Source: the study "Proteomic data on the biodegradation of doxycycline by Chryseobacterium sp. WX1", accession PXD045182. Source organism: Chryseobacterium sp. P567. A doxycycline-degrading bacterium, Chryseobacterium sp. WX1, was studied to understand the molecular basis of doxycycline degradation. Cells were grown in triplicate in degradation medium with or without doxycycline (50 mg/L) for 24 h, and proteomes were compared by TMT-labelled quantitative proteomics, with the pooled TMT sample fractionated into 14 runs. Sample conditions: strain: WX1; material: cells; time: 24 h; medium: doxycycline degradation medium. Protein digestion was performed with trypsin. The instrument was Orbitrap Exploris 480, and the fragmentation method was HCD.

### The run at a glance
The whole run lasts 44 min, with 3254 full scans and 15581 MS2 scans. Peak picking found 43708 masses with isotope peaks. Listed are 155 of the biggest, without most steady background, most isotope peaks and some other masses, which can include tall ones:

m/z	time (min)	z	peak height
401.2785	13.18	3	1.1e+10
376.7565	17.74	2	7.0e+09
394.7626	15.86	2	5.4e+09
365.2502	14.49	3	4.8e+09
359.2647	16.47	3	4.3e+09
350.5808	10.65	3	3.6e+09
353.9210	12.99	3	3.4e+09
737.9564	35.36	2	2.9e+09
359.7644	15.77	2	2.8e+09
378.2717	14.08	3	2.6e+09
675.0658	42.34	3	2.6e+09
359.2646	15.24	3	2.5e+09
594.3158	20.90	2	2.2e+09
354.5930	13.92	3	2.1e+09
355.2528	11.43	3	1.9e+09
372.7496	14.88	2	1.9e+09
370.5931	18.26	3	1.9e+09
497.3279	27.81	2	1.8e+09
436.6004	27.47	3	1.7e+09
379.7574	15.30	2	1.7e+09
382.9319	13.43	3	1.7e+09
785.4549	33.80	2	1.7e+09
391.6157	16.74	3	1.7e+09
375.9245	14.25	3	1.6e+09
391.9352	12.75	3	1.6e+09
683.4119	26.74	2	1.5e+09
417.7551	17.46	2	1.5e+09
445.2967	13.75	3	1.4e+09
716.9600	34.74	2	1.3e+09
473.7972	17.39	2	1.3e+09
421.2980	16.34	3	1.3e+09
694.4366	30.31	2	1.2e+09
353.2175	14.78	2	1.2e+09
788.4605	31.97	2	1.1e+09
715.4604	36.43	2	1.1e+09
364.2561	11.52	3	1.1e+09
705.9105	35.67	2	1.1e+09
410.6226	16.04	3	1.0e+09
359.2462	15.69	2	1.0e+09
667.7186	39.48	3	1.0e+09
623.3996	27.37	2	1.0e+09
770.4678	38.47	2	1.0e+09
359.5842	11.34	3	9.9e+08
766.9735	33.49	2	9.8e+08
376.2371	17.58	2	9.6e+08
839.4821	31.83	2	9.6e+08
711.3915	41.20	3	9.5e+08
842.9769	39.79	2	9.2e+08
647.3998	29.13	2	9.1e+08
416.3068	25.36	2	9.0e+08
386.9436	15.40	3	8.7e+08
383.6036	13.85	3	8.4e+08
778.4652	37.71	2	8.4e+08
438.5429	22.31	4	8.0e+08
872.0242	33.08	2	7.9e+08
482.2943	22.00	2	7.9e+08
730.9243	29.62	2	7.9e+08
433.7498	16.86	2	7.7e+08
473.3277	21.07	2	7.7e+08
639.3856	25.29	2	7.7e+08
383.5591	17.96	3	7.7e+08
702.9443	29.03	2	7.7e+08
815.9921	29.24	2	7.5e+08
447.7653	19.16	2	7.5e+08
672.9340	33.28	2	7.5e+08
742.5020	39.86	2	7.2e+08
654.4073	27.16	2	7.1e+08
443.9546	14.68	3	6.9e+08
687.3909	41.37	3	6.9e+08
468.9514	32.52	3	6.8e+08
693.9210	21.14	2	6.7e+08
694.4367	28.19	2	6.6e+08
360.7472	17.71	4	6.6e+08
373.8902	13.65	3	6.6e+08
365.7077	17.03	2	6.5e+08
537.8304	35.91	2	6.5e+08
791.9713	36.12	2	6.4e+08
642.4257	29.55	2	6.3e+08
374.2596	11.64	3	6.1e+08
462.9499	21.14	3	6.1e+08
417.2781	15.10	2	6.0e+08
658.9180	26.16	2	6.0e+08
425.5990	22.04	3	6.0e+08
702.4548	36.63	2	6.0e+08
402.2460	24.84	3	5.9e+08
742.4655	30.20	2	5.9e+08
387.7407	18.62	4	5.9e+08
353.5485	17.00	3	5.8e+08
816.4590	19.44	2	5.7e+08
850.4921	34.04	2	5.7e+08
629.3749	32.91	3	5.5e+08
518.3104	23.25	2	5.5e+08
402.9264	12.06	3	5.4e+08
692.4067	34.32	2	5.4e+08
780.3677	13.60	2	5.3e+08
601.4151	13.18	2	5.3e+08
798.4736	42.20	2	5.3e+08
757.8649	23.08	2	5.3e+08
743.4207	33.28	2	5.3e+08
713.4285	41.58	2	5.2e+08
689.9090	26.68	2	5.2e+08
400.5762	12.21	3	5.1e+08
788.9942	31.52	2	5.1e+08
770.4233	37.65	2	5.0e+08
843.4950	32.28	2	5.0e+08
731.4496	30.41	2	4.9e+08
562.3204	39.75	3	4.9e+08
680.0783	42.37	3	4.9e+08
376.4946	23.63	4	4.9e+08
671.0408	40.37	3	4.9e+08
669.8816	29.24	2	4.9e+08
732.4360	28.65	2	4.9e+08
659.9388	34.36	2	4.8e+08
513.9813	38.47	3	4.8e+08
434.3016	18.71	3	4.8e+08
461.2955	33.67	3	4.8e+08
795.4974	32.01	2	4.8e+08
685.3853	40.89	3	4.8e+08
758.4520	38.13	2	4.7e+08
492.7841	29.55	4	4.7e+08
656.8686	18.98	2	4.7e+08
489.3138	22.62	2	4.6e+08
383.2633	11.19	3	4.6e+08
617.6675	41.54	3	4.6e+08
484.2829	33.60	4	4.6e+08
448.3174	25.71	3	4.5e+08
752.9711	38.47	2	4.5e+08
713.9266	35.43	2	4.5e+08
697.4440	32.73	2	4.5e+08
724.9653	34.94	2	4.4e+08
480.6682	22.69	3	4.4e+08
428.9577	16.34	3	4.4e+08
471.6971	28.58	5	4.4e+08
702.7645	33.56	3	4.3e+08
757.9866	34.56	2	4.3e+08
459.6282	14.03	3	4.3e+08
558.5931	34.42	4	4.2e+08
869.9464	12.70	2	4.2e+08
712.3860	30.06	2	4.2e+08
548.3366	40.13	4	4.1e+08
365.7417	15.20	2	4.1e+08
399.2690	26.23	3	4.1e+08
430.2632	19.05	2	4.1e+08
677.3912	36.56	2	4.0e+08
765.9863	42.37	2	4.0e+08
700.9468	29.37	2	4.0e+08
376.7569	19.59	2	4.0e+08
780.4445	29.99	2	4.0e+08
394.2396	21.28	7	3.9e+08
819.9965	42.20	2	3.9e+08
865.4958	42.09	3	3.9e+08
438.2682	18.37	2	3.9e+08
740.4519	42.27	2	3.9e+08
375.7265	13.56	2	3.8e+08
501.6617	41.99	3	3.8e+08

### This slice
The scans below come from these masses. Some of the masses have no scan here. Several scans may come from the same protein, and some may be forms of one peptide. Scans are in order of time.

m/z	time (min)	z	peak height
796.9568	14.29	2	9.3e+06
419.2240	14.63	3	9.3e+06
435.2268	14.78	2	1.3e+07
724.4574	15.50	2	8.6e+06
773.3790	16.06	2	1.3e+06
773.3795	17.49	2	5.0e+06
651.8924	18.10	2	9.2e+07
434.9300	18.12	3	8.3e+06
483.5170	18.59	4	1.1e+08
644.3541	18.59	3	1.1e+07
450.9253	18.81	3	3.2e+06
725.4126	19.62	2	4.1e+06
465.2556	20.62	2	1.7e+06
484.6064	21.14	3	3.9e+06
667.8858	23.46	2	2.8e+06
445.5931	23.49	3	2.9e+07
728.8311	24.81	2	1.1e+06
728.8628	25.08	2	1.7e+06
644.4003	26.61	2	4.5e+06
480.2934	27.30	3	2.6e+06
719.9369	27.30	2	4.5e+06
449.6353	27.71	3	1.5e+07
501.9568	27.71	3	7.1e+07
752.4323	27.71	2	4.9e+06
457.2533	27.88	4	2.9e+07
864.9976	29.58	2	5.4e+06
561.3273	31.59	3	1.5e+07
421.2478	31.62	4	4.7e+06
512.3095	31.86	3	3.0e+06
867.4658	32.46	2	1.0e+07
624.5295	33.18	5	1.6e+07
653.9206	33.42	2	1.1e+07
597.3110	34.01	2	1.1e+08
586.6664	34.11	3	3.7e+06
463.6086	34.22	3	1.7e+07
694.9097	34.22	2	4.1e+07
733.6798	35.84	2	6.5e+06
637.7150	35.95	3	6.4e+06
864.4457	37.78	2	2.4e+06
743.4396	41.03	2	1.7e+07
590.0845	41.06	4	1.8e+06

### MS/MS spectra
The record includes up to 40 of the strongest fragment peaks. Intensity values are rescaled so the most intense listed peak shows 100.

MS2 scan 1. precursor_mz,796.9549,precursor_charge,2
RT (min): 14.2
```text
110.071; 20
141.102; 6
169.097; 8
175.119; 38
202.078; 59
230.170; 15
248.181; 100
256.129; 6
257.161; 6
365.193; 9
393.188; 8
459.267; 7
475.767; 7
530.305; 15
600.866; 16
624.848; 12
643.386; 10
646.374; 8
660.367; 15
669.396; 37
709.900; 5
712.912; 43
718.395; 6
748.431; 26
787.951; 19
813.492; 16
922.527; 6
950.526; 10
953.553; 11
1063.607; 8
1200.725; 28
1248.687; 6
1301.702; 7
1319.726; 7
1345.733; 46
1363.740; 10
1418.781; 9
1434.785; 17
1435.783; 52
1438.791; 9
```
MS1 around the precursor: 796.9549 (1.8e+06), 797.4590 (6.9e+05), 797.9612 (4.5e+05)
Fragment annotation: 175.119 = y1, 459.267 = y5, 530.305 = y6, 643.386 = y7, 813.492 = y9, 950.526 = b8, 475.767 = b8^2, 1063.607 = b9, 1248.687 = b12, 624.848 = b12^2, 1319.726 = b13, 660.367 = b13^2, 1418.781 = b14, 709.900 = b14^2, 257.161 = y2-NH3, 953.553 = y11-H2O, 922.527 = a8, 787.951 = precursor-H2O^2, 110.071 = Imm-H, 230.170 = cleaved tag
Candidate: [TMT6plex]-PASHGTGLIAGGAVR
Chance of being right: 0.99

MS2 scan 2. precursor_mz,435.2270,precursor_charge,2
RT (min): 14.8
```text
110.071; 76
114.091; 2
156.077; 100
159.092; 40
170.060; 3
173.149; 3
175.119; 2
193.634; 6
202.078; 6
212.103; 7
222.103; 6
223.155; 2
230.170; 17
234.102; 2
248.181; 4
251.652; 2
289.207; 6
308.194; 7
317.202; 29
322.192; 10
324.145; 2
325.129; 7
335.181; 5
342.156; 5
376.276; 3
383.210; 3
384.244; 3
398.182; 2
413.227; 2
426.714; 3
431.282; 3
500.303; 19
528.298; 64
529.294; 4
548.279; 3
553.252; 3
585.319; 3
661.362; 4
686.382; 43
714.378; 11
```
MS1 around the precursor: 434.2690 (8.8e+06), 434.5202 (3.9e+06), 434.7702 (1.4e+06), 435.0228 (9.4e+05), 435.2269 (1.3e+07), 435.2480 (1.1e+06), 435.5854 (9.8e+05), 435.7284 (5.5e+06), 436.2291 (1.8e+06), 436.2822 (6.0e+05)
Fragment annotation: none
Candidate: no reliable match

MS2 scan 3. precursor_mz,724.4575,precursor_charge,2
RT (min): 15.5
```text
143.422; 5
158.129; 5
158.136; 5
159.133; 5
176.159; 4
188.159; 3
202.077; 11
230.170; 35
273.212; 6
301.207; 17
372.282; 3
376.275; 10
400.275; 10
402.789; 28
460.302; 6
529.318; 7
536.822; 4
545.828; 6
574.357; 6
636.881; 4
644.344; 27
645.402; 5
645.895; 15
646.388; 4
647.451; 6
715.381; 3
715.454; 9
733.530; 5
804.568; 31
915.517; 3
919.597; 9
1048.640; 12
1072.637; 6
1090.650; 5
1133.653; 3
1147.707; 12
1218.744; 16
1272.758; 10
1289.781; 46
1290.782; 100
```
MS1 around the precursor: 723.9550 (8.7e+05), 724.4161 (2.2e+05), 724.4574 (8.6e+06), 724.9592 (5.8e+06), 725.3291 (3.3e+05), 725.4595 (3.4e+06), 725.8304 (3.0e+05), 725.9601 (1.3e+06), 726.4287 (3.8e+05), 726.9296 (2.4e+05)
Fragment annotation: 376.275 = y1, 733.530 = y2, 804.568 = y3, 919.597 = y4, 460.302 = y4^2, 1048.640 = y5, 1147.707 = y6, 574.357 = y6^2, 301.207 = b1, 400.275 = b2, 529.318 = b3, 644.344 = b4, 715.381 = b5, 1072.637 = b6, 536.822 = b6^2, 273.212 = a1, 372.282 = a2, 715.454 = precursor-H2O^2, 230.170 = cleaved tag
Candidate: [TMT6plex]-AVEDAK[TMT6plex]K[TMT6plex]
Chance of being right: 0.99

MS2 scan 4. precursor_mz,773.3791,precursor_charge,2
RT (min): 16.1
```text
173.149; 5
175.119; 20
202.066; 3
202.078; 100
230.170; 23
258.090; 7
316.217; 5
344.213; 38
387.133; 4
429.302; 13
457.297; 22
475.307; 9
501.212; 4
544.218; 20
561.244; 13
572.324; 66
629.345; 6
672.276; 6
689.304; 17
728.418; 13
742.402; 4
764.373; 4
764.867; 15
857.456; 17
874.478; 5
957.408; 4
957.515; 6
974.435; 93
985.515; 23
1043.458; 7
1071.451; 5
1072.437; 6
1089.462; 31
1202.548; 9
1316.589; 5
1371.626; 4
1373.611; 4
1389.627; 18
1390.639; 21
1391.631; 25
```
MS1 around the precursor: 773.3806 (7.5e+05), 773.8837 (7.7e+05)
Fragment annotation: 175.119 = y1, 561.244 = y4, 689.304 = y5, 974.435 = y8, 1089.462 = y9, 1202.548 = y10, 344.213 = b1, 457.297 = b2, 572.324 = b3, 629.345 = b4, 728.418 = b5, 857.456 = b6, 985.515 = b7, 544.218 = y4-NH3, 672.276 = y5-NH3, 957.408 = y8-NH3, 1071.451 = y9-H2O, 1072.437 = y9-NH3, 316.217 = a1, 429.302 = a2, 957.515 = a7, 764.373 = precursor-H2O^2, 764.867 = precursor-NH3^2, 258.090 = internal PC[Carbamidomethyl], 387.133 = internal PC[Carbamidomethyl]E, 230.170 = cleaved tag
Candidate: [TMT6plex]-NIDGVEQPC[Carbamidomethyl]ER
Chance of being right: 0.99

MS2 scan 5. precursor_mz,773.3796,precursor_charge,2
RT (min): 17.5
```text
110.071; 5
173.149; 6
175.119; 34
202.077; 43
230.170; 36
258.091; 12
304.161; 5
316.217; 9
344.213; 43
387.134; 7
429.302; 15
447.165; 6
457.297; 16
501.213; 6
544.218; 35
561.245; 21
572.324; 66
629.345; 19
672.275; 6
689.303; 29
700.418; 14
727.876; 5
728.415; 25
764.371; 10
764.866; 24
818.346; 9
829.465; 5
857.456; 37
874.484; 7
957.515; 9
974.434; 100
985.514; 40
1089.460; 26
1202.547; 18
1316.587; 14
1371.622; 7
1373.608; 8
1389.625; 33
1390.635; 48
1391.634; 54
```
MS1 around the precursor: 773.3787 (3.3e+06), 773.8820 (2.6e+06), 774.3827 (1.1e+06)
Same precursor as scan 4. Shared peaks include that scan's b6, b7, y1, y4, y5, y8, y9 and y10.
Fragment annotation: 175.119 = y1, 304.161 = y2, 561.245 = y4, 689.303 = y5, 818.346 = y6, 974.434 = y8, 1089.460 = y9, 1202.547 = y10, 344.213 = b1, 457.297 = b2, 572.324 = b3, 629.345 = b4, 728.415 = b5, 857.456 = b6, 985.514 = b7, 447.165 = y3-NH3, 544.218 = y4-NH3, 672.275 = y5-NH3, 316.217 = a1, 429.302 = a2, 700.418 = a5, 829.465 = a6, 957.515 = a7, 764.371 = precursor-H2O^2, 764.866 = precursor-NH3^2, 258.091 = internal PC[Carbamidomethyl], 387.134 = internal PC[Carbamidomethyl]E, 230.170 = cleaved tag
Candidate: [TMT6plex]-NIDGVEQPC[Carbamidomethyl]ER
Chance of being right: 0.99

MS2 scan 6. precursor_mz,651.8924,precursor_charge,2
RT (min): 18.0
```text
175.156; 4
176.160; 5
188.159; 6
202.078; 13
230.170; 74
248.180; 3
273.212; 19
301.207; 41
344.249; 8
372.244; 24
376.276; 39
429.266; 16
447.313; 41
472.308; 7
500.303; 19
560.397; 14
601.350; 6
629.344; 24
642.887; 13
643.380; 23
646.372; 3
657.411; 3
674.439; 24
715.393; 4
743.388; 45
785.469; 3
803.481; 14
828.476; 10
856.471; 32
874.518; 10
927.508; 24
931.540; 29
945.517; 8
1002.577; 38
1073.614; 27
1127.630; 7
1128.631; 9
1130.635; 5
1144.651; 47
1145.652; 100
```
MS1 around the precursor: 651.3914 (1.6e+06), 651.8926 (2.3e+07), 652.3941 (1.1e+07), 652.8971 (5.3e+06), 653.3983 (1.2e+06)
Fragment annotation: 376.276 = y1, 447.313 = y2, 560.397 = y3, 674.439 = y4, 803.481 = y5, 874.518 = y6, 931.540 = y7, 1002.577 = y8, 301.207 = b1, 372.244 = b2, 429.266 = b3, 500.303 = b4, 629.344 = b5, 743.388 = b6, 856.471 = b7, 927.508 = b8, 657.411 = y4-NH3, 785.469 = y5-H2O, 273.212 = a1, 344.249 = a2, 472.308 = a4, 601.350 = a5, 715.393 = a6, 828.476 = a7, 642.887 = precursor-H2O^2, 643.380 = precursor-NH3^2, 230.170 = cleaved tag
Candidate: [TMT6plex]-AAGAENIAK[TMT6plex]
Chance of being right: 0.99

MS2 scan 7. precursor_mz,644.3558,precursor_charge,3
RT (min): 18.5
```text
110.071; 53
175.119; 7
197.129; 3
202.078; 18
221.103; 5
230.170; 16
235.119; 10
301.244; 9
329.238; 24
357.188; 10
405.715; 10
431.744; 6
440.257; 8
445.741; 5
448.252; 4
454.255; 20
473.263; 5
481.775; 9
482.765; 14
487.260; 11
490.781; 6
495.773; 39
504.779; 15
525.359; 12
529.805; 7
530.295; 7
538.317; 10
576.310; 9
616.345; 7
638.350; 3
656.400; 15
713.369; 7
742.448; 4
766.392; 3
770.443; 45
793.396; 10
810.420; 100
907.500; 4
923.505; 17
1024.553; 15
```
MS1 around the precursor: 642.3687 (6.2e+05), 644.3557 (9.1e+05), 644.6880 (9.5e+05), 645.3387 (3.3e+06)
Fragment annotation: 175.119 = y1, 448.252 = y4, 576.310 = y5, 713.369 = y6, 357.188 = y6^2, 810.420 = y7, 405.715 = y7^2, 923.505 = y8, 1024.553 = y9, 329.238 = b1, 525.359 = b3, 656.400 = b4, 770.443 = b5, 907.500 = b6, 454.255 = b6^2, 504.779 = b7^2, 793.396 = y7-NH3, 445.741 = b6-NH3^2, 495.773 = b7-H2O^2, 301.244 = a1, 742.448 = a5, 638.350 = precursor-H2O^3, 197.129 = internal PV, 235.119 = internal PH, 110.071 = Imm-H, 230.170 = cleaved tag
Candidate: [TMT6plex]-VPVMNHTIPHQTTAR
Chance of being right: 0.99

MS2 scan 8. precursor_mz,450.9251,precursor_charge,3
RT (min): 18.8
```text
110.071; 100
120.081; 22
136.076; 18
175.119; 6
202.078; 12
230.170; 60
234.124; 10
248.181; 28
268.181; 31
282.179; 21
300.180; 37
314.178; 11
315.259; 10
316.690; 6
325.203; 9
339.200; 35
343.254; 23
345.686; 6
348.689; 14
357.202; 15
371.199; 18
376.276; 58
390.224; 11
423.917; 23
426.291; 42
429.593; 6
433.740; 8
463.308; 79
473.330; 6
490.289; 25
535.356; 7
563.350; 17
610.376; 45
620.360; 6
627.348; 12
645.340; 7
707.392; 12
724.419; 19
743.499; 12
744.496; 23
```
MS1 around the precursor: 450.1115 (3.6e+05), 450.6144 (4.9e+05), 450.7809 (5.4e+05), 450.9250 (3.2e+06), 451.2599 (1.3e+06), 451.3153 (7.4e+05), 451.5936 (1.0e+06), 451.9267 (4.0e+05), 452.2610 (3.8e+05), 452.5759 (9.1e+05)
Fragment annotation: 376.276 = y1, 463.308 = y2, 610.376 = y3, 724.419 = y4, 343.254 = b1, 490.289 = b2, 627.348 = b3, 314.178 = b3^2, 371.199 = b4^2, 707.392 = y4-NH3, 426.291 = b2-CH4SO, 563.350 = b3-CH4SO, 315.259 = a1, 429.593 = precursor-CH4SO^3, 110.071 = Imm-H, 120.081 = Imm-F, 230.170 = cleaved tag
Candidate: [TMT6plex]-LM[Oxidation]HNFSK[TMT6plex]
Chance of being right: 0.99

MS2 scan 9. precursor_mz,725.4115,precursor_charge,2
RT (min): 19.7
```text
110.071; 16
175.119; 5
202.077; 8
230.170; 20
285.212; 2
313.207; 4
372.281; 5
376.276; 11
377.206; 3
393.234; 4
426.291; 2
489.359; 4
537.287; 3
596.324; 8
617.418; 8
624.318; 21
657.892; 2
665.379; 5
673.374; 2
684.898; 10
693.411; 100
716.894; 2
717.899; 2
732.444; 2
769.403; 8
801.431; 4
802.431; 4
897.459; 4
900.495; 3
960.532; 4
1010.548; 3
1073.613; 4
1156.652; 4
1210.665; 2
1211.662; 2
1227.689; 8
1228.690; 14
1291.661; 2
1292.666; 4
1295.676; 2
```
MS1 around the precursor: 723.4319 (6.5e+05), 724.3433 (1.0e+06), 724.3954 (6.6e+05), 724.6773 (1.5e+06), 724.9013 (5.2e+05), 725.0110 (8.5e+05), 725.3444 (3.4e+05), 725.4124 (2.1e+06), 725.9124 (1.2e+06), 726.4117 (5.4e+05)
Fragment annotation: 376.276 = y1, 489.359 = y2, 617.418 = y3, 732.444 = y4, 960.532 = y6, 1073.613 = y7, 377.206 = b1, 426.291 = b2-CH4SO, 769.403 = b5-CH4SO, 897.459 = b6-CH4SO, 1010.548 = b7-CH4SO, 693.411 = precursor-CH4SO^2, 716.894 = precursor-NH3^2, 230.170 = cleaved tag
Candidate: [TMT6plex]-M[Oxidation]INNDQIK[TMT6plex]
Chance of being right: 0.90

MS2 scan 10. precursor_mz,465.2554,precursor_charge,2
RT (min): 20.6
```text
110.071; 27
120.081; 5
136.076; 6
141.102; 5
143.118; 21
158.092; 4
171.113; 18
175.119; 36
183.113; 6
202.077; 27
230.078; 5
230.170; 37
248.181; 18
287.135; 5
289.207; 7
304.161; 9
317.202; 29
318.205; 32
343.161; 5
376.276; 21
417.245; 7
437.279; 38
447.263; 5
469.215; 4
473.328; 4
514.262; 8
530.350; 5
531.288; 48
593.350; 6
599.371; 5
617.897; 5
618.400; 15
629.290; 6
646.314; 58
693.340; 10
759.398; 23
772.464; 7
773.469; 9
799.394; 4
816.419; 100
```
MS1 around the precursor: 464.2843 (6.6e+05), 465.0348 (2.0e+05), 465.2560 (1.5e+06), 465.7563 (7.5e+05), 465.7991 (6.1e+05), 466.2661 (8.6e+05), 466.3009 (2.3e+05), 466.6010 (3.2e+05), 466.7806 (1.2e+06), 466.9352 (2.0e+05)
Fragment annotation: 175.119 = y1, 304.161 = y2, 417.245 = y3, 531.288 = y4, 646.314 = y5, 759.398 = y6, 816.419 = y7, 171.113 = b2, 158.092 = y1-NH3, 287.135 = y2-NH3, 514.262 = y4-NH3, 629.290 = y5-NH3, 799.394 = y7-NH3, 143.118 = a2, 230.078 = internal DN, 343.161 = internal LDN
Candidate: LGLDNIER
Chance of being right: 0.99

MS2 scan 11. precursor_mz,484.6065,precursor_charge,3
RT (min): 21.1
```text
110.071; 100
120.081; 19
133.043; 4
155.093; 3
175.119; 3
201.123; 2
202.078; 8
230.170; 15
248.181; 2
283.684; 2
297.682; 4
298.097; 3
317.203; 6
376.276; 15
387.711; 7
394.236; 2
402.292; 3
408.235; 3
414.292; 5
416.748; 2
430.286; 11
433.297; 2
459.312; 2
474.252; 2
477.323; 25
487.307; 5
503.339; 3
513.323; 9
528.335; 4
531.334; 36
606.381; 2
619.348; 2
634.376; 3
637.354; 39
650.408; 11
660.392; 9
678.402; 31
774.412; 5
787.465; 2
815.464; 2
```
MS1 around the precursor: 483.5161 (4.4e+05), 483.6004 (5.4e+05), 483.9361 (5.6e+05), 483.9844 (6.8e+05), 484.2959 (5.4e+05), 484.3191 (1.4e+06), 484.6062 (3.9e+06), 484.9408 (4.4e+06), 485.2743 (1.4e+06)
Fragment annotation: 376.276 = y1, 477.323 = y2, 637.354 = y3, 774.412 = y4, 387.711 = y4^2, 317.203 = b1, 430.286 = b2, 531.334 = b3, 678.402 = b4, 815.464 = b5, 408.235 = b5^2, 459.312 = y2-H2O, 619.348 = y3-H2O, 513.323 = b3-H2O, 660.392 = b4-H2O, 402.292 = a2, 503.339 = a3, 650.408 = a4, 787.465 = a5, 298.097 = internal HC[Carbamidomethyl], 110.071 = Imm-H, 120.081 = Imm-F, 133.043 = Imm-C(cam), 230.170 = cleaved tag
Candidate: [TMT6plex]-SITFHC[Carbamidomethyl]TK[TMT6plex]
Chance of being right: 0.99

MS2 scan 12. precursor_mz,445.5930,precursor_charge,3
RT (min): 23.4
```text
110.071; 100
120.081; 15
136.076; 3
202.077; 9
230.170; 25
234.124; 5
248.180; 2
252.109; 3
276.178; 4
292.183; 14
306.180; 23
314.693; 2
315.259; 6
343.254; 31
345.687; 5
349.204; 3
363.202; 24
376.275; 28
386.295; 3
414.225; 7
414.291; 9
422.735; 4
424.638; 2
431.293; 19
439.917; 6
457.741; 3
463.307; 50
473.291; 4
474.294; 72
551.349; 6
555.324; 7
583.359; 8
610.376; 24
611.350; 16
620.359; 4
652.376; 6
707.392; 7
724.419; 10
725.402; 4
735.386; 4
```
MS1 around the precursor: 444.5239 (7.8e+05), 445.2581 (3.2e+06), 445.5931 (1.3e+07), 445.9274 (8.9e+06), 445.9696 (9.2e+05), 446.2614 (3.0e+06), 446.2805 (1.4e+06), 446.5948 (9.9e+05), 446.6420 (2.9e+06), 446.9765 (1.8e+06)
Relative to scan 8, the neutral mass is about 16.00 Da lighter. The peaks in common include that scan's b1, y1, y2, y3 and y4. Moved by the same mass, divided by the ion's charge: that scan's b2 to 474.294, b3 to 611.350, b3^2 to 306.180, b4^2 to 363.202.
Fragment annotation: 376.275 = y1, 463.307 = y2, 610.376 = y3, 724.419 = y4, 343.254 = b1, 474.294 = b2, 611.350 = b3, 306.180 = b3^2, 725.402 = b4, 363.202 = b4^2, 707.392 = b4-H2O, 315.259 = a1, 583.359 = a3, 439.917 = precursor-NH3^3, 252.109 = internal HN, 110.071 = Imm-H, 120.081 = Imm-F, 230.170 = cleaved tag
Candidate: [TMT6plex]-LMHNFSK[TMT6plex]
Chance of being right: 0.99

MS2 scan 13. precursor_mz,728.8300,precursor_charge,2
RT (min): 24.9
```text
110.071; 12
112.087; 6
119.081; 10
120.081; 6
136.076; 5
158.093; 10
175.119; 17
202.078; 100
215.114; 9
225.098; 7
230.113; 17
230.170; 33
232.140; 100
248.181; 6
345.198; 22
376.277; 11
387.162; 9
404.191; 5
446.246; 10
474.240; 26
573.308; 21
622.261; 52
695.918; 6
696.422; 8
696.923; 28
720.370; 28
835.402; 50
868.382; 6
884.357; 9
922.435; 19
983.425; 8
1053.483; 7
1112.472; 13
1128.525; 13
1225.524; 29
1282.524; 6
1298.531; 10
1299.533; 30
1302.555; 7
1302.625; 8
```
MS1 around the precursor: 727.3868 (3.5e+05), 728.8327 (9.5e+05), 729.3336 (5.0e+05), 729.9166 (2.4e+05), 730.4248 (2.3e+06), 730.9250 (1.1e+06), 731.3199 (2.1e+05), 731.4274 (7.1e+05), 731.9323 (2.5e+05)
Fragment annotation: 175.119 = y1, 232.140 = y2, 404.191 = y4, 622.261 = y6, 884.357 = y8, 983.425 = y9, 1112.472 = y10, 345.198 = b1, 474.240 = b2, 573.308 = b3, 720.370 = b4, 835.402 = b5, 922.435 = b6, 1053.483 = b7, 1225.524 = b9, 158.093 = y1-NH3, 215.114 = y2-NH3, 387.162 = y4-NH3, 446.246 = a2, 112.087 = Imm-R-NH3, 120.081 = Imm-F, 230.170 = cleaved tag
Candidate: [TMT6plex]-DEVFDSMGN[Deamidated]GR
Chance of being right: 0.99

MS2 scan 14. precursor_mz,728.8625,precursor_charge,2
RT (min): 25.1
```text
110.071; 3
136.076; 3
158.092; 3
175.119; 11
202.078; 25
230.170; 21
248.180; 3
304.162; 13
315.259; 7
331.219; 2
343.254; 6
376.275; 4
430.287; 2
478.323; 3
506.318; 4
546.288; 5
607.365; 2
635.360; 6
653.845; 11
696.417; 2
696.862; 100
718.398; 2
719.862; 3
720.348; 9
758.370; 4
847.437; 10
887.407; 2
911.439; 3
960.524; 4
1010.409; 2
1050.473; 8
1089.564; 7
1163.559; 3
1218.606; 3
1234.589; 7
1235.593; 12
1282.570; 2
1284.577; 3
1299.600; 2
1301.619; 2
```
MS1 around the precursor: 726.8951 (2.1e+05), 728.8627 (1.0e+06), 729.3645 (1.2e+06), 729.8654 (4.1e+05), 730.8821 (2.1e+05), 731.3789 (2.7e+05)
Fragment annotation: 175.119 = y1, 304.162 = y2, 546.288 = y4, 343.254 = b1, 506.318 = b2, 635.360 = b3, 911.439 = b5, 158.092 = y1-NH3, 758.370 = y6-CH4SO, 887.407 = y7-CH4SO, 1050.473 = y8-CH4SO, 718.398 = b4-CH4SO, 847.437 = b5-CH4SO, 960.524 = b6-CH4SO, 1089.564 = b7-CH4SO, 1218.606 = b8-CH4SO, 315.259 = a1, 478.323 = a2, 607.365 = a3, 696.862 = precursor-CH4SO^2, 719.862 = precursor-H2O^2, 720.348 = precursor-NH3^2, 136.076 = Imm-Y, 230.170 = cleaved tag
Candidate: [TMT6plex]-LYEM[Oxidation]ELEER
Chance of being right: 0.99

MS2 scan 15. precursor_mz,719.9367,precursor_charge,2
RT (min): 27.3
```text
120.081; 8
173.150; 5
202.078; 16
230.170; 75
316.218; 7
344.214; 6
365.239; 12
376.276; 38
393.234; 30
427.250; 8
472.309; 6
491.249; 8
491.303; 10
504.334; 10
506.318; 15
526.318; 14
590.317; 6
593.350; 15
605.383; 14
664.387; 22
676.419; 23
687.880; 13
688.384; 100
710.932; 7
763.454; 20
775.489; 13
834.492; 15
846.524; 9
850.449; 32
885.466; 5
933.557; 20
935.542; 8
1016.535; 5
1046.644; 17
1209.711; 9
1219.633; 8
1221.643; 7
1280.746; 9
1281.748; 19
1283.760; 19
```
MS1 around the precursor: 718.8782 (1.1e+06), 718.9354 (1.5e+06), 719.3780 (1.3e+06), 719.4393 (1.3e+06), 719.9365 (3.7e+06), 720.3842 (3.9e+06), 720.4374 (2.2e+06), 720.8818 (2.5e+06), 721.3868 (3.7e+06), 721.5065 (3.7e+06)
Fragment annotation: 376.276 = y1, 504.334 = y2, 605.383 = y3, 676.419 = y4, 775.489 = y5, 846.524 = y6, 933.557 = y7, 1046.644 = y8, 393.234 = b1, 506.318 = b2, 593.350 = b3, 664.387 = b4, 763.454 = b5, 834.492 = b6, 935.542 = b7, 365.239 = a1, 710.932 = precursor-H2O^2, 230.170 = cleaved tag
Candidate: [TMT6plex]-YLSAVATQK[TMT6plex]
Chance of being right: 0.99

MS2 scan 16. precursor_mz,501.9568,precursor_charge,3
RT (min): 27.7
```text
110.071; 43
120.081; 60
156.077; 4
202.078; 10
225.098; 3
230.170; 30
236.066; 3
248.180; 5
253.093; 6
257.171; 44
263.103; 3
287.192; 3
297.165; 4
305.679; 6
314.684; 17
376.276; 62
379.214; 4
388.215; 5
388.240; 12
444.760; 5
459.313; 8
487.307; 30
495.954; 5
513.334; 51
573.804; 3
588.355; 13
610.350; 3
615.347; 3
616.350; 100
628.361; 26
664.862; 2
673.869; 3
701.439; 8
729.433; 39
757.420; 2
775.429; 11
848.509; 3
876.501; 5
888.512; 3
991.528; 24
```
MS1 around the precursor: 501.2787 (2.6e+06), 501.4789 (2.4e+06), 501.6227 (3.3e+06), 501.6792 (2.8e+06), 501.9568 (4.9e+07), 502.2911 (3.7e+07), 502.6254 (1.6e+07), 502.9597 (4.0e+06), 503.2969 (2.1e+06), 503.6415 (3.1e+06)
Fragment annotation: 376.276 = y1, 513.334 = y2, 257.171 = y2^2, 628.361 = y3, 314.684 = y3^2, 775.429 = y4, 388.215 = y4^2, 888.512 = y5, 444.760 = y5^2, 287.192 = b1, 388.240 = b2, 487.307 = b3, 616.350 = b4, 729.433 = b5, 876.501 = b6, 991.528 = b7, 610.350 = y3-H2O, 305.679 = y3-H2O^2, 757.420 = y4-H2O, 379.214 = y4-H2O^2, 459.313 = a3, 588.355 = a4, 701.439 = a5, 848.509 = a6, 495.954 = precursor-H2O^3, 225.098 = internal DH-CO, 253.093 = internal DH, 263.103 = internal FD, 110.071 = Imm-H, 120.081 = Imm-F, 230.170 = cleaved tag
Candidate: [TMT6plex]-GTVELFDHK[TMT6plex]
Chance of being right: 0.99

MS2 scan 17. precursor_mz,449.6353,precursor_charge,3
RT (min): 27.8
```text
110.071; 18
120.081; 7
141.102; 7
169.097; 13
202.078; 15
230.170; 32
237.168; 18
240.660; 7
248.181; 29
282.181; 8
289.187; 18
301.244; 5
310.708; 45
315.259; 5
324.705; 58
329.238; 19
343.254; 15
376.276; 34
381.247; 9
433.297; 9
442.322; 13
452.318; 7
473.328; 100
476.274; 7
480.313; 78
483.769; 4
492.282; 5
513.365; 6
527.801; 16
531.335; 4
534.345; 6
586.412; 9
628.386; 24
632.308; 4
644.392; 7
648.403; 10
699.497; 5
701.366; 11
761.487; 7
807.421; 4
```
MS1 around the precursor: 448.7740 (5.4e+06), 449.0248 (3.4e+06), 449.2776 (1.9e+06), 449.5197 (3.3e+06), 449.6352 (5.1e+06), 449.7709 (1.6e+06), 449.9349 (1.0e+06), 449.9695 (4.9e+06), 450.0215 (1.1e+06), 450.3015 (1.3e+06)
Fragment annotation: 376.276 = y1, 473.328 = y2, 237.168 = y2^2, 586.412 = y3, 699.497 = y4, 343.254 = b1, 480.313 = b2, 240.660 = b2^2, 289.187 = b3^2, 648.403 = b4, 324.705 = b4^2, 761.487 = b5, 381.247 = b5^2, 315.259 = a1, 452.318 = a2, 141.102 = internal PA-CO, 169.097 = internal PA, 282.181 = internal PAL, 110.071 = Imm-H, 230.170 = cleaved tag
Candidate: [TMT6plex]-IHPALLPK[TMT6plex]
Chance of being right: 0.99

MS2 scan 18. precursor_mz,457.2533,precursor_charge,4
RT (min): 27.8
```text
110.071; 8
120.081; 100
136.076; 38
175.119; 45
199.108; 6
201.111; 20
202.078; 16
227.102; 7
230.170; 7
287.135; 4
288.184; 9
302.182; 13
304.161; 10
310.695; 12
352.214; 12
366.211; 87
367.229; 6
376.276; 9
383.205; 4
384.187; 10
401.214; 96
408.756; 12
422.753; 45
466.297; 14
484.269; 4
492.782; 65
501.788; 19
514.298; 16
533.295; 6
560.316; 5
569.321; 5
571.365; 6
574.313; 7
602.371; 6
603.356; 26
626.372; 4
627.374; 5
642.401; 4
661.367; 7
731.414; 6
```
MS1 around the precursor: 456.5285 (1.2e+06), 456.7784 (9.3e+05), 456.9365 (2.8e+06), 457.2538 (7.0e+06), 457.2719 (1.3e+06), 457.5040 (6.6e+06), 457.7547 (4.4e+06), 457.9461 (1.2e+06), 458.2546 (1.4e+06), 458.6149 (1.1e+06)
Fragment annotation: 175.119 = y1, 304.161 = y2, 401.214 = y3, 201.111 = y3^2, 514.298 = y4, 661.367 = y5, 367.229 = b1, 466.297 = b2, 603.356 = b3, 302.182 = b3^2, 731.414 = b4, 366.211 = b4^2, 422.753 = b5^2, 501.788 = b7^2, 287.135 = y2-NH3, 383.205 = y3-H2O, 384.187 = y3-NH3, 492.782 = b7-H2O^2, 574.313 = b8-H2O^2, 199.108 = internal PE-CO, 227.102 = internal PE, 110.071 = Imm-H, 120.081 = Imm-F, 136.076 = Imm-Y, 230.170 = cleaved tag
Candidate: [TMT6plex]-HVHQLASYFLPER
Chance of being right: 0.99

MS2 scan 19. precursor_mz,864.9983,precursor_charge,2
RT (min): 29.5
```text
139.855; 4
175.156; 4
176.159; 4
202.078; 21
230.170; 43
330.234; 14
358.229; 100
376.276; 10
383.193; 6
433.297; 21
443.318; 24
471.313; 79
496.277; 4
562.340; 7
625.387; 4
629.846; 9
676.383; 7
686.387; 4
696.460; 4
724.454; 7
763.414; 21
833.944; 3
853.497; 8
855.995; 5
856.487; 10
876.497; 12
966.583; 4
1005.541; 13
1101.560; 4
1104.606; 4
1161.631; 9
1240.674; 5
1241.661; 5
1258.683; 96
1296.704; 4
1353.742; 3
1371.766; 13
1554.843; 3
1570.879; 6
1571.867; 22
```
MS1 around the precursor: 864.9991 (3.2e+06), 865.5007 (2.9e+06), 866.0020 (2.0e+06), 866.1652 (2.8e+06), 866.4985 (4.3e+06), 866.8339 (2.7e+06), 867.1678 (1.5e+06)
Fragment annotation: 376.276 = y1, 433.297 = y2, 562.340 = y3, 676.383 = y4, 763.414 = y5, 876.497 = y6, 1005.541 = y7, 1104.606 = y8, 1161.631 = y9, 1258.683 = y10, 629.846 = y10^2, 1371.766 = y11, 686.387 = y11^2, 358.229 = b1, 471.313 = b2, 625.387 = b4, 724.454 = b5, 853.497 = b6, 966.583 = b7, 1296.704 = b10, 1240.674 = y10-H2O, 1241.661 = y10-NH3, 330.234 = a1, 443.318 = a2, 696.460 = a5, 855.995 = precursor-H2O^2, 856.487 = precursor-NH3^2, 383.193 = internal PGVE, 496.277 = internal PGVEI, 230.170 = cleaved tag
Candidate: [TMT6plex]-QIPGVEISNEGK[TMT6plex]
Chance of being right: 0.99

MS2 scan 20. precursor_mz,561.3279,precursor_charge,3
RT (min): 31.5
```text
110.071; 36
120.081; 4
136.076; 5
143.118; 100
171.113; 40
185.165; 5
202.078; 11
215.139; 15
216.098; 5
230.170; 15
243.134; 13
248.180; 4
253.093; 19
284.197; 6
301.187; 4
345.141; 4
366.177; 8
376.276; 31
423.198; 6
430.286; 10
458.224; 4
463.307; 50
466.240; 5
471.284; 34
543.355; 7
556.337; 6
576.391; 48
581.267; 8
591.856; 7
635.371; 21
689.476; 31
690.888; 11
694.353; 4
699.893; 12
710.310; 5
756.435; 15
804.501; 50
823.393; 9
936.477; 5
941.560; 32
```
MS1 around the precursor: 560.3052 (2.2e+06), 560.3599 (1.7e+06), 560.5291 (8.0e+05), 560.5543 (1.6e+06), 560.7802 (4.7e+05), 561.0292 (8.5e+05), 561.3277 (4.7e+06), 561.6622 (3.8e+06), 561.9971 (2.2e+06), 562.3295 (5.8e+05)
Fragment annotation: 376.276 = y1, 463.307 = y2, 576.391 = y3, 689.476 = y4, 804.501 = y5, 941.560 = y6, 471.284 = y6^2, 556.337 = y8^2, 591.856 = y9^2, 635.371 = y10^2, 699.893 = y11^2, 756.435 = y12^2, 171.113 = b2, 284.197 = b3, 690.888 = y11-H2O^2, 143.118 = a2, 215.139 = internal LE-CO, 216.098 = internal SAG, 243.134 = internal LE, 253.093 = internal HD, 345.141 = internal ESAG, 366.177 = internal IHD, 423.198 = internal GIHD, 110.071 = Imm-H, 230.170 = cleaved tag
Candidate: AVLESAGIHDILSK[TMT6plex]
Chance of being right: 0.99

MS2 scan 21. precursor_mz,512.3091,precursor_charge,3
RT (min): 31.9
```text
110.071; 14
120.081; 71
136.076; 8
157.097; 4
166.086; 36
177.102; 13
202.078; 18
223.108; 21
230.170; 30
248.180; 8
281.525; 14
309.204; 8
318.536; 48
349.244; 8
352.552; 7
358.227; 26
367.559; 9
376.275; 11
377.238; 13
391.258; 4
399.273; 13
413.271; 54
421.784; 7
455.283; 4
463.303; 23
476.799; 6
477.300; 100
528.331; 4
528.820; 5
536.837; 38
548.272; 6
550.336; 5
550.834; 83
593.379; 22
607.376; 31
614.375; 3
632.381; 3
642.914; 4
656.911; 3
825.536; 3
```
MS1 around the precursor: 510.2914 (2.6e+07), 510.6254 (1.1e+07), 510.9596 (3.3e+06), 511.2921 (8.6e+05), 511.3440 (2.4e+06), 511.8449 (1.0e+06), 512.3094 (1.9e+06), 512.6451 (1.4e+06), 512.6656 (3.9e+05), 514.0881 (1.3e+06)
Fragment annotation: 166.086 = y1, 223.108 = y2, 825.536 = b3, 413.271 = b3^2, 477.300 = b4^2, 550.834 = b5^2, 607.376 = b6^2, 656.911 = b7^2, 157.097 = internal VG, 110.071 = Imm-H, 120.081 = Imm-F, 230.170 = cleaved tag
Candidate: [TMT6plex]-K[TMT6plex]THQFLVGF
Chance of being right: 0.99

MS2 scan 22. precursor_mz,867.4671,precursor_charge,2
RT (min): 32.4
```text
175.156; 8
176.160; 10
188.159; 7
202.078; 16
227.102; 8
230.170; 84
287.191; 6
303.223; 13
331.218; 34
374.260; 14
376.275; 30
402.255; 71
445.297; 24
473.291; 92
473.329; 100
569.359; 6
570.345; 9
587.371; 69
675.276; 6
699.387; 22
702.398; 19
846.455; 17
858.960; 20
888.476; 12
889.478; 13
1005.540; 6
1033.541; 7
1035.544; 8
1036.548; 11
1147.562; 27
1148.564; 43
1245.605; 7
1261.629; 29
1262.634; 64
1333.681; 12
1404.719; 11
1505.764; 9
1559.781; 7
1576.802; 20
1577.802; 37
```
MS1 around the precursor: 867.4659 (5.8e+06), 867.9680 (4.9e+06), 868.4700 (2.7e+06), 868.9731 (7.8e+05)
Fragment annotation: 376.275 = y1, 473.329 = y2, 587.371 = y3, 702.398 = y4, 888.476 = y5, 1035.544 = y6, 331.218 = b1, 402.255 = b2, 473.291 = b3, 570.345 = b4, 699.387 = b5, 846.455 = b6, 1147.562 = b8, 569.359 = y3-H2O, 303.223 = a1, 374.260 = a2, 445.297 = a3, 858.960 = precursor-NH3^2, 227.102 = internal PE, 675.276 = internal PEFWD, 230.170 = cleaved tag, 889.478 = y5 13C
Candidate: [TMT6plex]-TAAPEFWDNPK[TMT6plex]
Chance of being right: 0.99

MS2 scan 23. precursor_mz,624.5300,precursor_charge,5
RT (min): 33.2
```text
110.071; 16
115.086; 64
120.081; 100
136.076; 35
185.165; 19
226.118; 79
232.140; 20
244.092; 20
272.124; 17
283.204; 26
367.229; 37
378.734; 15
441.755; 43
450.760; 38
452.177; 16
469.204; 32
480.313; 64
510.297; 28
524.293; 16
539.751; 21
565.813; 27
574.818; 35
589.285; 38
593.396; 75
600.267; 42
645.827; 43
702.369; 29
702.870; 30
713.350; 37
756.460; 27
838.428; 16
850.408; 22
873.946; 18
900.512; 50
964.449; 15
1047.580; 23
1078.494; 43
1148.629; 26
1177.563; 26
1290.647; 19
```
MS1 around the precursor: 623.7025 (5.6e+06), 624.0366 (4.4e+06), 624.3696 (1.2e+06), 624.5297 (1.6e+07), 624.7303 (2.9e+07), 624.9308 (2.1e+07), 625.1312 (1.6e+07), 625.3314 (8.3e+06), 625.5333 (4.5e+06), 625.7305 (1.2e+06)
Fragment annotation: 232.140 = y2, 600.267 = y5, 713.350 = y6, 850.408 = y7, 964.449 = y8, 1078.494 = y9, 539.751 = y9^2, 1177.563 = y10, 589.285 = y10^2, 1290.647 = y11, 645.827 = y11^2, 702.369 = y12^2, 367.229 = b1, 480.313 = b2, 593.396 = b3, 756.460 = b4, 378.734 = b4^2, 900.512 = b6, 450.760 = b6^2, 1047.580 = b7, 524.293 = b7^2, 1148.629 = b8, 574.818 = b8^2, 441.755 = b6-H2O^2, 565.813 = b8-H2O^2, 226.118 = internal PQ, 244.092 = internal AGD, 272.124 = internal GDV, 469.204 = internal PQAGD, 110.071 = Imm-H, 120.081 = Imm-F, 136.076 = Imm-Y, 702.870 = y12^2 13C
Candidate: [TMT6plex]-HLIYSGFTPQAGDVILVNNHLC[Carbamidomethyl]AHGR
Chance of being right: 0.99

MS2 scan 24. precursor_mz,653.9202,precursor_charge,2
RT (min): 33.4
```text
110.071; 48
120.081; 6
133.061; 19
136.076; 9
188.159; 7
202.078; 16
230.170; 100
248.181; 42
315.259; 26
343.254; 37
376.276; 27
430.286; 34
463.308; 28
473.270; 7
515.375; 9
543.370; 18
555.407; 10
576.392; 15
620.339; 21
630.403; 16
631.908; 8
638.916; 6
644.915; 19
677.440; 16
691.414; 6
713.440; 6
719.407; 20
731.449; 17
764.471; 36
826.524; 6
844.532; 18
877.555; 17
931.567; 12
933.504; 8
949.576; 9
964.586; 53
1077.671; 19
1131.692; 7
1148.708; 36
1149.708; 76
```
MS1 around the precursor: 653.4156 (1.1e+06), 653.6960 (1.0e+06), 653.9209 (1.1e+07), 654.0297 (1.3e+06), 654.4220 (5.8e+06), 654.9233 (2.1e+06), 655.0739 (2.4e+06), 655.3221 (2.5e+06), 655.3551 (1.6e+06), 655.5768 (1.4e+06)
Fragment annotation: 376.276 = y1, 463.308 = y2, 576.392 = y3, 677.440 = y4, 764.471 = y5, 877.555 = y6, 964.586 = y7, 343.254 = b1, 430.286 = b2, 543.370 = b3, 630.403 = b4, 731.449 = b5, 844.532 = b6, 931.567 = b7, 713.440 = b5-H2O, 826.524 = b6-H2O, 315.259 = a1, 515.375 = a3, 644.915 = precursor-H2O^2, 230.170 = cleaved tag
Candidate: [TMT6plex]-LSISTLSK[TMT6plex]
Chance of being right: 0.50
Runners-up: [TMT6plex]-LSLSTLSK[TMT6plex], 0.50
These differ only by I and L, which have the same mass.

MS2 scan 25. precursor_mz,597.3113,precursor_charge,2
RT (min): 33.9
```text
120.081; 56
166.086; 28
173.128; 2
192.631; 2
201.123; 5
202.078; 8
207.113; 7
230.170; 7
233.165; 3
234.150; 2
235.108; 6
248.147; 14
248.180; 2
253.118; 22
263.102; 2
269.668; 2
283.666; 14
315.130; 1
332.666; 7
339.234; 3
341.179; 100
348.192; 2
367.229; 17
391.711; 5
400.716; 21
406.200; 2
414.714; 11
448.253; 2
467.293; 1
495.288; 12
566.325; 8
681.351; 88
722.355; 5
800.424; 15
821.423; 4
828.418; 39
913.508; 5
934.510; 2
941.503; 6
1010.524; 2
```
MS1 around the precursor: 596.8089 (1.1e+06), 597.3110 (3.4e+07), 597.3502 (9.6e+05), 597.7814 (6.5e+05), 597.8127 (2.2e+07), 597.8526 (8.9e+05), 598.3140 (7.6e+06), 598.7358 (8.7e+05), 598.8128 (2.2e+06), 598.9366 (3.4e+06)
Fragment annotation: 166.086 = y1, 253.118 = y2, 367.229 = b1, 495.288 = b2, 566.325 = b3, 681.351 = b4, 341.179 = b4^2, 828.418 = b5, 414.714 = b5^2, 941.503 = b6, 235.108 = y2-H2O, 348.192 = y3-H2O, 332.666 = b4-NH3^2, 406.200 = b5-NH3^2, 1010.524 = b7-H2O, 339.234 = a1, 467.293 = a2, 800.424 = a5, 913.508 = a6, 173.128 = internal LS-CO, 201.123 = internal LS, 263.102 = internal DF, 315.130 = internal QAD, 120.081 = Imm-F, 230.170 = cleaved tag
Candidate: [TMT6plex]-HQADFLSF
Chance of being right: 0.99

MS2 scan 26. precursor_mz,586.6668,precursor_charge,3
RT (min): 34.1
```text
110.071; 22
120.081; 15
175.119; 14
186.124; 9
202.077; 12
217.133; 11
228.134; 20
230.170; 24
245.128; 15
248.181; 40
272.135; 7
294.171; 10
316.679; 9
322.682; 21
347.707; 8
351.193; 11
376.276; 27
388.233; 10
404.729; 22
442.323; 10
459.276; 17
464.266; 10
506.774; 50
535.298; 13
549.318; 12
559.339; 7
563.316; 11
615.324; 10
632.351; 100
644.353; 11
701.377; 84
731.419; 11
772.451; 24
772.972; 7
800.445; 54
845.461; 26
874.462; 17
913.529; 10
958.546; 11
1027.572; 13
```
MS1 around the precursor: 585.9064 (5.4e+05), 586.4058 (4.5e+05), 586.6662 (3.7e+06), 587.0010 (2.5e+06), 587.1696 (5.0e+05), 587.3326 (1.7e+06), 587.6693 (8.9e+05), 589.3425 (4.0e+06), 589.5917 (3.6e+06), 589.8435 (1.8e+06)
Fragment annotation: 175.119 = y1, 535.298 = y4, 632.351 = y5, 316.679 = y5^2, 731.419 = y6, 845.461 = y7, 958.546 = y8, 459.276 = b3, 644.353 = b5, 701.377 = b6, 800.445 = b7, 913.529 = b8, 1027.572 = b9, 272.135 = y2-NH3, 615.324 = y5-NH3, 772.451 = a7, 217.133 = internal PF-CO, 228.134 = internal LN, 245.128 = internal PF, 120.081 = Imm-F, 230.170 = cleaved tag
Candidate: [TMT6plex]-TGAQGGVLNVPFVNR
Chance of being right: 0.99

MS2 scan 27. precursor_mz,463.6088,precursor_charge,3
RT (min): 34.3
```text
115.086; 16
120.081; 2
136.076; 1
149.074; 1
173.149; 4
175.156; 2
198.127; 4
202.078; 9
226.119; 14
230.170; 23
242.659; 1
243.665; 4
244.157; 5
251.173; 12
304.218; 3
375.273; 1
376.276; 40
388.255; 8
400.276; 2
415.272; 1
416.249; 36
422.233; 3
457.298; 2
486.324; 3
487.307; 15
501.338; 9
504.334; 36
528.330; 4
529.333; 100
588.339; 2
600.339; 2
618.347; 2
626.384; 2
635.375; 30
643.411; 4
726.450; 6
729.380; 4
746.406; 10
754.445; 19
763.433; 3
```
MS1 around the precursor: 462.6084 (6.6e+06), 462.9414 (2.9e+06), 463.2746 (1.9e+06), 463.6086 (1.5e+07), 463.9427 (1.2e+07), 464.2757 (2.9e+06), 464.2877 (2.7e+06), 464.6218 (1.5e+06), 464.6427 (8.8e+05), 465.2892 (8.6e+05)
Fragment annotation: 376.276 = y1, 504.334 = y2, 635.375 = y3, 763.433 = y4, 416.249 = b1, 529.333 = b2, 626.384 = b3, 754.445 = b4, 486.324 = y2-H2O, 487.307 = y2-NH3, 244.157 = y2-NH3^2, 618.347 = y3-NH3, 746.406 = y4-NH3, 422.233 = y5-NH3^2, 388.255 = a1, 501.338 = a2, 726.450 = a4, 226.119 = internal PQ, 230.170 = cleaved tag
Candidate: [TMT6plex]-WLPQMQK[TMT6plex]
Chance of being right: 0.99

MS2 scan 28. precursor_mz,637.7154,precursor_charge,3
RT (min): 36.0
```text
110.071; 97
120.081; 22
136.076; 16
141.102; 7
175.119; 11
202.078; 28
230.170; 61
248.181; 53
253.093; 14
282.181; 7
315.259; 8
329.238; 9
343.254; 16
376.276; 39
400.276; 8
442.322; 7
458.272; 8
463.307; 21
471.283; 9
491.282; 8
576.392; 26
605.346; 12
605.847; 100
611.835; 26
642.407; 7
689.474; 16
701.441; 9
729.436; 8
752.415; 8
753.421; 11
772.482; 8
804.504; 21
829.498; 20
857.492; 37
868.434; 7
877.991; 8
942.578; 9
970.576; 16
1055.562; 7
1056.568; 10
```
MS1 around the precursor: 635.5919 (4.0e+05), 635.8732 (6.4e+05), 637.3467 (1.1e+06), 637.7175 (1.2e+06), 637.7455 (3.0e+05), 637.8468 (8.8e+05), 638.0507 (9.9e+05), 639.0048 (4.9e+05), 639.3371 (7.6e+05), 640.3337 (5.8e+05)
Against scan 20, this peptide measures about 229.16 Da heavier. Shared peaks include that scan's y1, y2, y3, y4, y5 and y6^2. Shifted by that mass: that scan's b2 to 400.276.
Fragment annotation: 376.276 = y1, 463.307 = y2, 576.392 = y3, 689.474 = y4, 804.504 = y5, 471.283 = y6^2, 400.276 = b2, 642.407 = b4, 729.436 = b5, 857.492 = b7, 970.576 = b8, 611.835 = b10^2, 701.441 = a5, 829.498 = a7, 942.578 = a8, 253.093 = internal HD, 110.071 = Imm-H, 230.170 = cleaved tag
Candidate: [TMT6plex]-AVLESAGIHDILSK[TMT6plex]
Chance of being right: 0.98

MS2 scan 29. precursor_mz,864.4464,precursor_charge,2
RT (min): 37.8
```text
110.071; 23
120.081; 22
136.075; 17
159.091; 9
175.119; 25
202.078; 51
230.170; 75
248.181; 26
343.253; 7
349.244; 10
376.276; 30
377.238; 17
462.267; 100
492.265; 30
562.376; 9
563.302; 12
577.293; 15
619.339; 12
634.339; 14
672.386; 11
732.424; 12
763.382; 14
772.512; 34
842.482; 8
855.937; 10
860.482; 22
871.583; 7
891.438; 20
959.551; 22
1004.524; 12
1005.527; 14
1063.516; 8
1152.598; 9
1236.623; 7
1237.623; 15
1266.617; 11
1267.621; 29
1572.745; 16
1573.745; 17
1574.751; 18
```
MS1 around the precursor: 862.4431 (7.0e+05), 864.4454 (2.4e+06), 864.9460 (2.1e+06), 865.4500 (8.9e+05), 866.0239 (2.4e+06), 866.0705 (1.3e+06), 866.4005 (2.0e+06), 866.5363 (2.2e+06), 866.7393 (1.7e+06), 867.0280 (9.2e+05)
Fragment annotation: 175.119 = y1, 462.267 = y4, 577.293 = y5, 1236.623 = y11, 377.238 = b1, 492.265 = b2, 563.302 = b3, 634.339 = b4, 763.382 = b5, 891.438 = b6, 1004.524 = b7, 1266.617 = b9, 349.244 = a1, 855.937 = precursor-NH3^2, 120.081 = Imm-F, 230.170 = cleaved tag, 1005.527 = b7 13C
Candidate: [TMT6plex]-FDAAEQLFN[Deamidated]SSIR
Chance of being right: 0.99

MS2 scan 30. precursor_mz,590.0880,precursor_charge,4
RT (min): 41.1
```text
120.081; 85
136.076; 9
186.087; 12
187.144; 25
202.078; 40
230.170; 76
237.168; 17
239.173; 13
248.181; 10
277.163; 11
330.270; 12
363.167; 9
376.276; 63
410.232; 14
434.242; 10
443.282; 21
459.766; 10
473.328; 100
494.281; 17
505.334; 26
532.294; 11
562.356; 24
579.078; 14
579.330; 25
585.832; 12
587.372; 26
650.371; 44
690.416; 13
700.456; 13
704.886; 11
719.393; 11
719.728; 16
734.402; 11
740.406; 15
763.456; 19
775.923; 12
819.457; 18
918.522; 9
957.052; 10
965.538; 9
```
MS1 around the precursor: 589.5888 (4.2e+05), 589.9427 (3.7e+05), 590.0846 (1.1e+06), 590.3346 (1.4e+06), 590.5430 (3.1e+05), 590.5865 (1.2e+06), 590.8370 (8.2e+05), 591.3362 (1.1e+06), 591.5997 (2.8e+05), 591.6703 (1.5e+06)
Fragment annotation: 376.276 = y1, 473.328 = y2, 237.168 = y2^2, 587.372 = y3, 700.456 = y4, 505.334 = b2, 562.356 = b3, 690.416 = b4, 819.457 = b5, 410.232 = b5^2, 918.522 = b6, 459.766 = b6^2, 330.270 = a1, 585.832 = precursor-NH3^4, 186.087 = internal GQ, 363.167 = internal FNT, 120.081 = Imm-F, 230.170 = cleaved tag
Candidate: K[TMT6plex]FGQEVMVFNTFLNPK[TMT6plex]
Chance of being right: 0.90

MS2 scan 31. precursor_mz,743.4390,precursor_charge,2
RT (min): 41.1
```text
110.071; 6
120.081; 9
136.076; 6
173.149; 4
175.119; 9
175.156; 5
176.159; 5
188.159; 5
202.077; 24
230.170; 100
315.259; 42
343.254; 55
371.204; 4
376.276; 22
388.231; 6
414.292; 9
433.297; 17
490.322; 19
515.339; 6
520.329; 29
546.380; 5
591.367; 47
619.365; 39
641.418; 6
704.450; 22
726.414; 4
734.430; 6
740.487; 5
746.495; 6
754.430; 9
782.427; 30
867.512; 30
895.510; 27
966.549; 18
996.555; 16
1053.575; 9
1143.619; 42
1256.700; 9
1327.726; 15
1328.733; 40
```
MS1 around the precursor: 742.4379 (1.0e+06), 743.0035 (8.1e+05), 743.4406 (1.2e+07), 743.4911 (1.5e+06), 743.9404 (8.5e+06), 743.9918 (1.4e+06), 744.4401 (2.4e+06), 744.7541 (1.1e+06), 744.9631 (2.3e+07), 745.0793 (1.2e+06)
Fragment annotation: 376.276 = y1, 433.297 = y2, 520.329 = y3, 591.367 = y4, 704.450 = y5, 867.512 = y6, 996.555 = y7, 1143.619 = y8, 343.254 = b1, 490.322 = b2, 619.365 = b3, 782.427 = b4, 895.510 = b5, 966.549 = b6, 1053.575 = b7, 315.259 = a1, 754.430 = a4, 734.430 = precursor-H2O^2, 120.081 = Imm-F, 136.076 = Imm-Y, 230.170 = cleaved tag
Candidate: [TMT6plex]-IFEYLASGK[TMT6plex]
Chance of being right: 0.99

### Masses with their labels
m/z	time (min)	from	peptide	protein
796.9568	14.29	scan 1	[TMT6plex]-PASHGTGLIAGGAVR	rpsE
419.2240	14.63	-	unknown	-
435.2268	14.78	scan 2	unknown	-
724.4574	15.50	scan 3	[TMT6plex]-AVEDAK[TMT6plex]K[TMT6plex]	rpsE
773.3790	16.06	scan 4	[TMT6plex]-NIDGVEQPC[Carbamidomethyl]ER	Taurine catabolism dioxygenase TauD (A0A411DMK7)
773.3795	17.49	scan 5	[TMT6plex]-NIDGVEQPC[Carbamidomethyl]ER	Taurine catabolism dioxygenase TauD (A0A411DMK7)
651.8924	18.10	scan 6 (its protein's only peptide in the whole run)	[TMT6plex]-AAGAENIAK[TMT6plex]	mscL (rests on one peptide)
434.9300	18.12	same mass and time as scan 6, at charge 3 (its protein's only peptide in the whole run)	[TMT6plex]-AAGAENIAK[TMT6plex]	mscL (rests on one peptide)
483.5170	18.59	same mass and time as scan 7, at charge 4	[TMT6plex]-VPVMNHTIPHQTTAR	rpsE
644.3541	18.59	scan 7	[TMT6plex]-VPVMNHTIPHQTTAR	rpsE
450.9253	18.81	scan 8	[TMT6plex]-LM[Oxidation]HNFSK[TMT6plex]	Acyl-CoA dehydrogenase (A0A411DP89)
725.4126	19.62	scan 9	[TMT6plex]-M[Oxidation]INNDQIK[TMT6plex]	prfB
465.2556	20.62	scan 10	LGLDNIER	rpsE
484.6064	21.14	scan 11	[TMT6plex]-SITFHC[Carbamidomethyl]TK[TMT6plex]	DUF4286 family protein (A0A411DID8)
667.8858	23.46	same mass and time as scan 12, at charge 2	[TMT6plex]-LMHNFSK[TMT6plex]	Acyl-CoA dehydrogenase (A0A411DP89)
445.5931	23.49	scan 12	[TMT6plex]-LMHNFSK[TMT6plex]	Acyl-CoA dehydrogenase (A0A411DP89)
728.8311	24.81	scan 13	[TMT6plex]-DEVFDSMGN[Deamidated]GR	Outer membrane protein beta-barrel domain-containing protein (A0A411DJK1)
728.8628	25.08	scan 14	[TMT6plex]-LYEM[Oxidation]ELEER	prfB
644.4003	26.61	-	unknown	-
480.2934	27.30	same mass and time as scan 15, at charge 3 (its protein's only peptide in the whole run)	[TMT6plex]-YLSAVATQK[TMT6plex]	Cation:proton antiporter (A0A411DJ17) (rests on one peptide)
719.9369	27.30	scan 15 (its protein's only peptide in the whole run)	[TMT6plex]-YLSAVATQK[TMT6plex]	Cation:proton antiporter (A0A411DJ17) (rests on one peptide)
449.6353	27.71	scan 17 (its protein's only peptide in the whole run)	[TMT6plex]-IHPALLPK[TMT6plex]	purN (rests on one peptide)
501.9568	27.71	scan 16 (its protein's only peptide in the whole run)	[TMT6plex]-GTVELFDHK[TMT6plex]	Uncharacterized protein (A0A411DJ49) (rests on one peptide)
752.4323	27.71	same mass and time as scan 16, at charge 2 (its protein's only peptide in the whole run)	[TMT6plex]-GTVELFDHK[TMT6plex]	Uncharacterized protein (A0A411DJ49) (rests on one peptide)
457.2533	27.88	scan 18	[TMT6plex]-HVHQLASYFLPER	Taurine catabolism dioxygenase TauD (A0A411DMK7)
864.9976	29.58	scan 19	[TMT6plex]-QIPGVEISNEGK[TMT6plex]	Outer membrane protein beta-barrel domain-containing protein (A0A411DJK1)
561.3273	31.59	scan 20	AVLESAGIHDILSK[TMT6plex]	rpsE
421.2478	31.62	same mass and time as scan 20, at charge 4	AVLESAGIHDILSK[TMT6plex]	rpsE
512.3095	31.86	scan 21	[TMT6plex]-K[TMT6plex]THQFLVGF	coaBC
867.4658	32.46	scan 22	[TMT6plex]-TAAPEFWDNPK[TMT6plex]	prfB
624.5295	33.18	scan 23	[TMT6plex]-HLIYSGFTPQAGDVILVNNHLC[Carbamidomethyl]AHGR	Taurine catabolism dioxygenase TauD (A0A411DMK7)
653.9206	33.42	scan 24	[TMT6plex]-LSISTLSK[TMT6plex] (I or L uncertain)	a variant or close relative of coaBC
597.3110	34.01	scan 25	[TMT6plex]-HQADFLSF	Taurine catabolism dioxygenase TauD (A0A411DMK7)
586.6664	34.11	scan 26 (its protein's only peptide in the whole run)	[TMT6plex]-TGAQGGVLNVPFVNR	Uncharacterized protein (A0A411DHQ6) (rests on one peptide)
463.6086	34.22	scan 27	[TMT6plex]-WLPQMQK[TMT6plex]	Acyl-CoA dehydrogenase (A0A411DP89)
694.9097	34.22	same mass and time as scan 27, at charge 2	[TMT6plex]-WLPQMQK[TMT6plex]	Acyl-CoA dehydrogenase (A0A411DP89)
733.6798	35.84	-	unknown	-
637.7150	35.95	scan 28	[TMT6plex]-AVLESAGIHDILSK[TMT6plex]	rpsE
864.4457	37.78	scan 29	[TMT6plex]-FDAAEQLFN[Deamidated]SSIR	Taurine catabolism dioxygenase TauD (A0A411DMK7)
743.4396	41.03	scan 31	[TMT6plex]-IFEYLASGK[TMT6plex]	Glycosyl transferase family 1 (A0A411DJ33)
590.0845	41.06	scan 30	K[TMT6plex]FGQEVMVFNTFLNPK[TMT6plex]	DUF4286 family protein (A0A411DID8)

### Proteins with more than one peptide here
- Scans 1, 3, 7, 10, 20 and 28: 5 peptides of Small ribosomal subunit protein uS5 (rpsE, A0A1Z3W7G6, Chryseobacterium indologenes). These scans cover residues 2-9, 69-75, 80-94 and 104-132 of its 173 residues.
- Scans 4, 5, 18, 23, 25 and 29: 5 peptides of Taurine catabolism dioxygenase TauD (EU348_10555, A0A411DMK7, Chryseobacterium indologenes). These scans cover residues 54-66, 178-185, 252-264, 282-307 and 316-326 of its 365 residues.
- Scans 8, 12 and 27: 2 peptides of Acyl-CoA dehydrogenase (EU348_13355, A0A411DP89, Chryseobacterium indologenes). These scans cover residues 35-41 and 181-187 of its 452 residues.
- Scans 9, 14 and 22: 3 peptides of Peptide chain release factor 2 (prfB, A0A411DLD5, Chryseobacterium indologenes). These scans cover residues 1-8, 37-47 and 289-297 of its 370 residues.
- Scans 11 and 30: 2 peptides of DUF4286 family protein (EU348_02735, A0A411DID8, Chryseobacterium indologenes). These scans cover residues 5-12 and 85-100 of its 104 residues.
- Scans 13 and 19: 2 peptides of Outer membrane protein beta-barrel domain-containing protein (EU348_04820, A0A411DJK1, Chryseobacterium indologenes). These scans cover residues 168-179 and 299-309 of its 938 residues.
- Scans 21 and 24: 2 peptides of Coenzyme A biosynthesis bifunctional protein CoaBC (coaBC, A0AAD1DVV2, Chryseobacterium indologenes) or of its close relatives.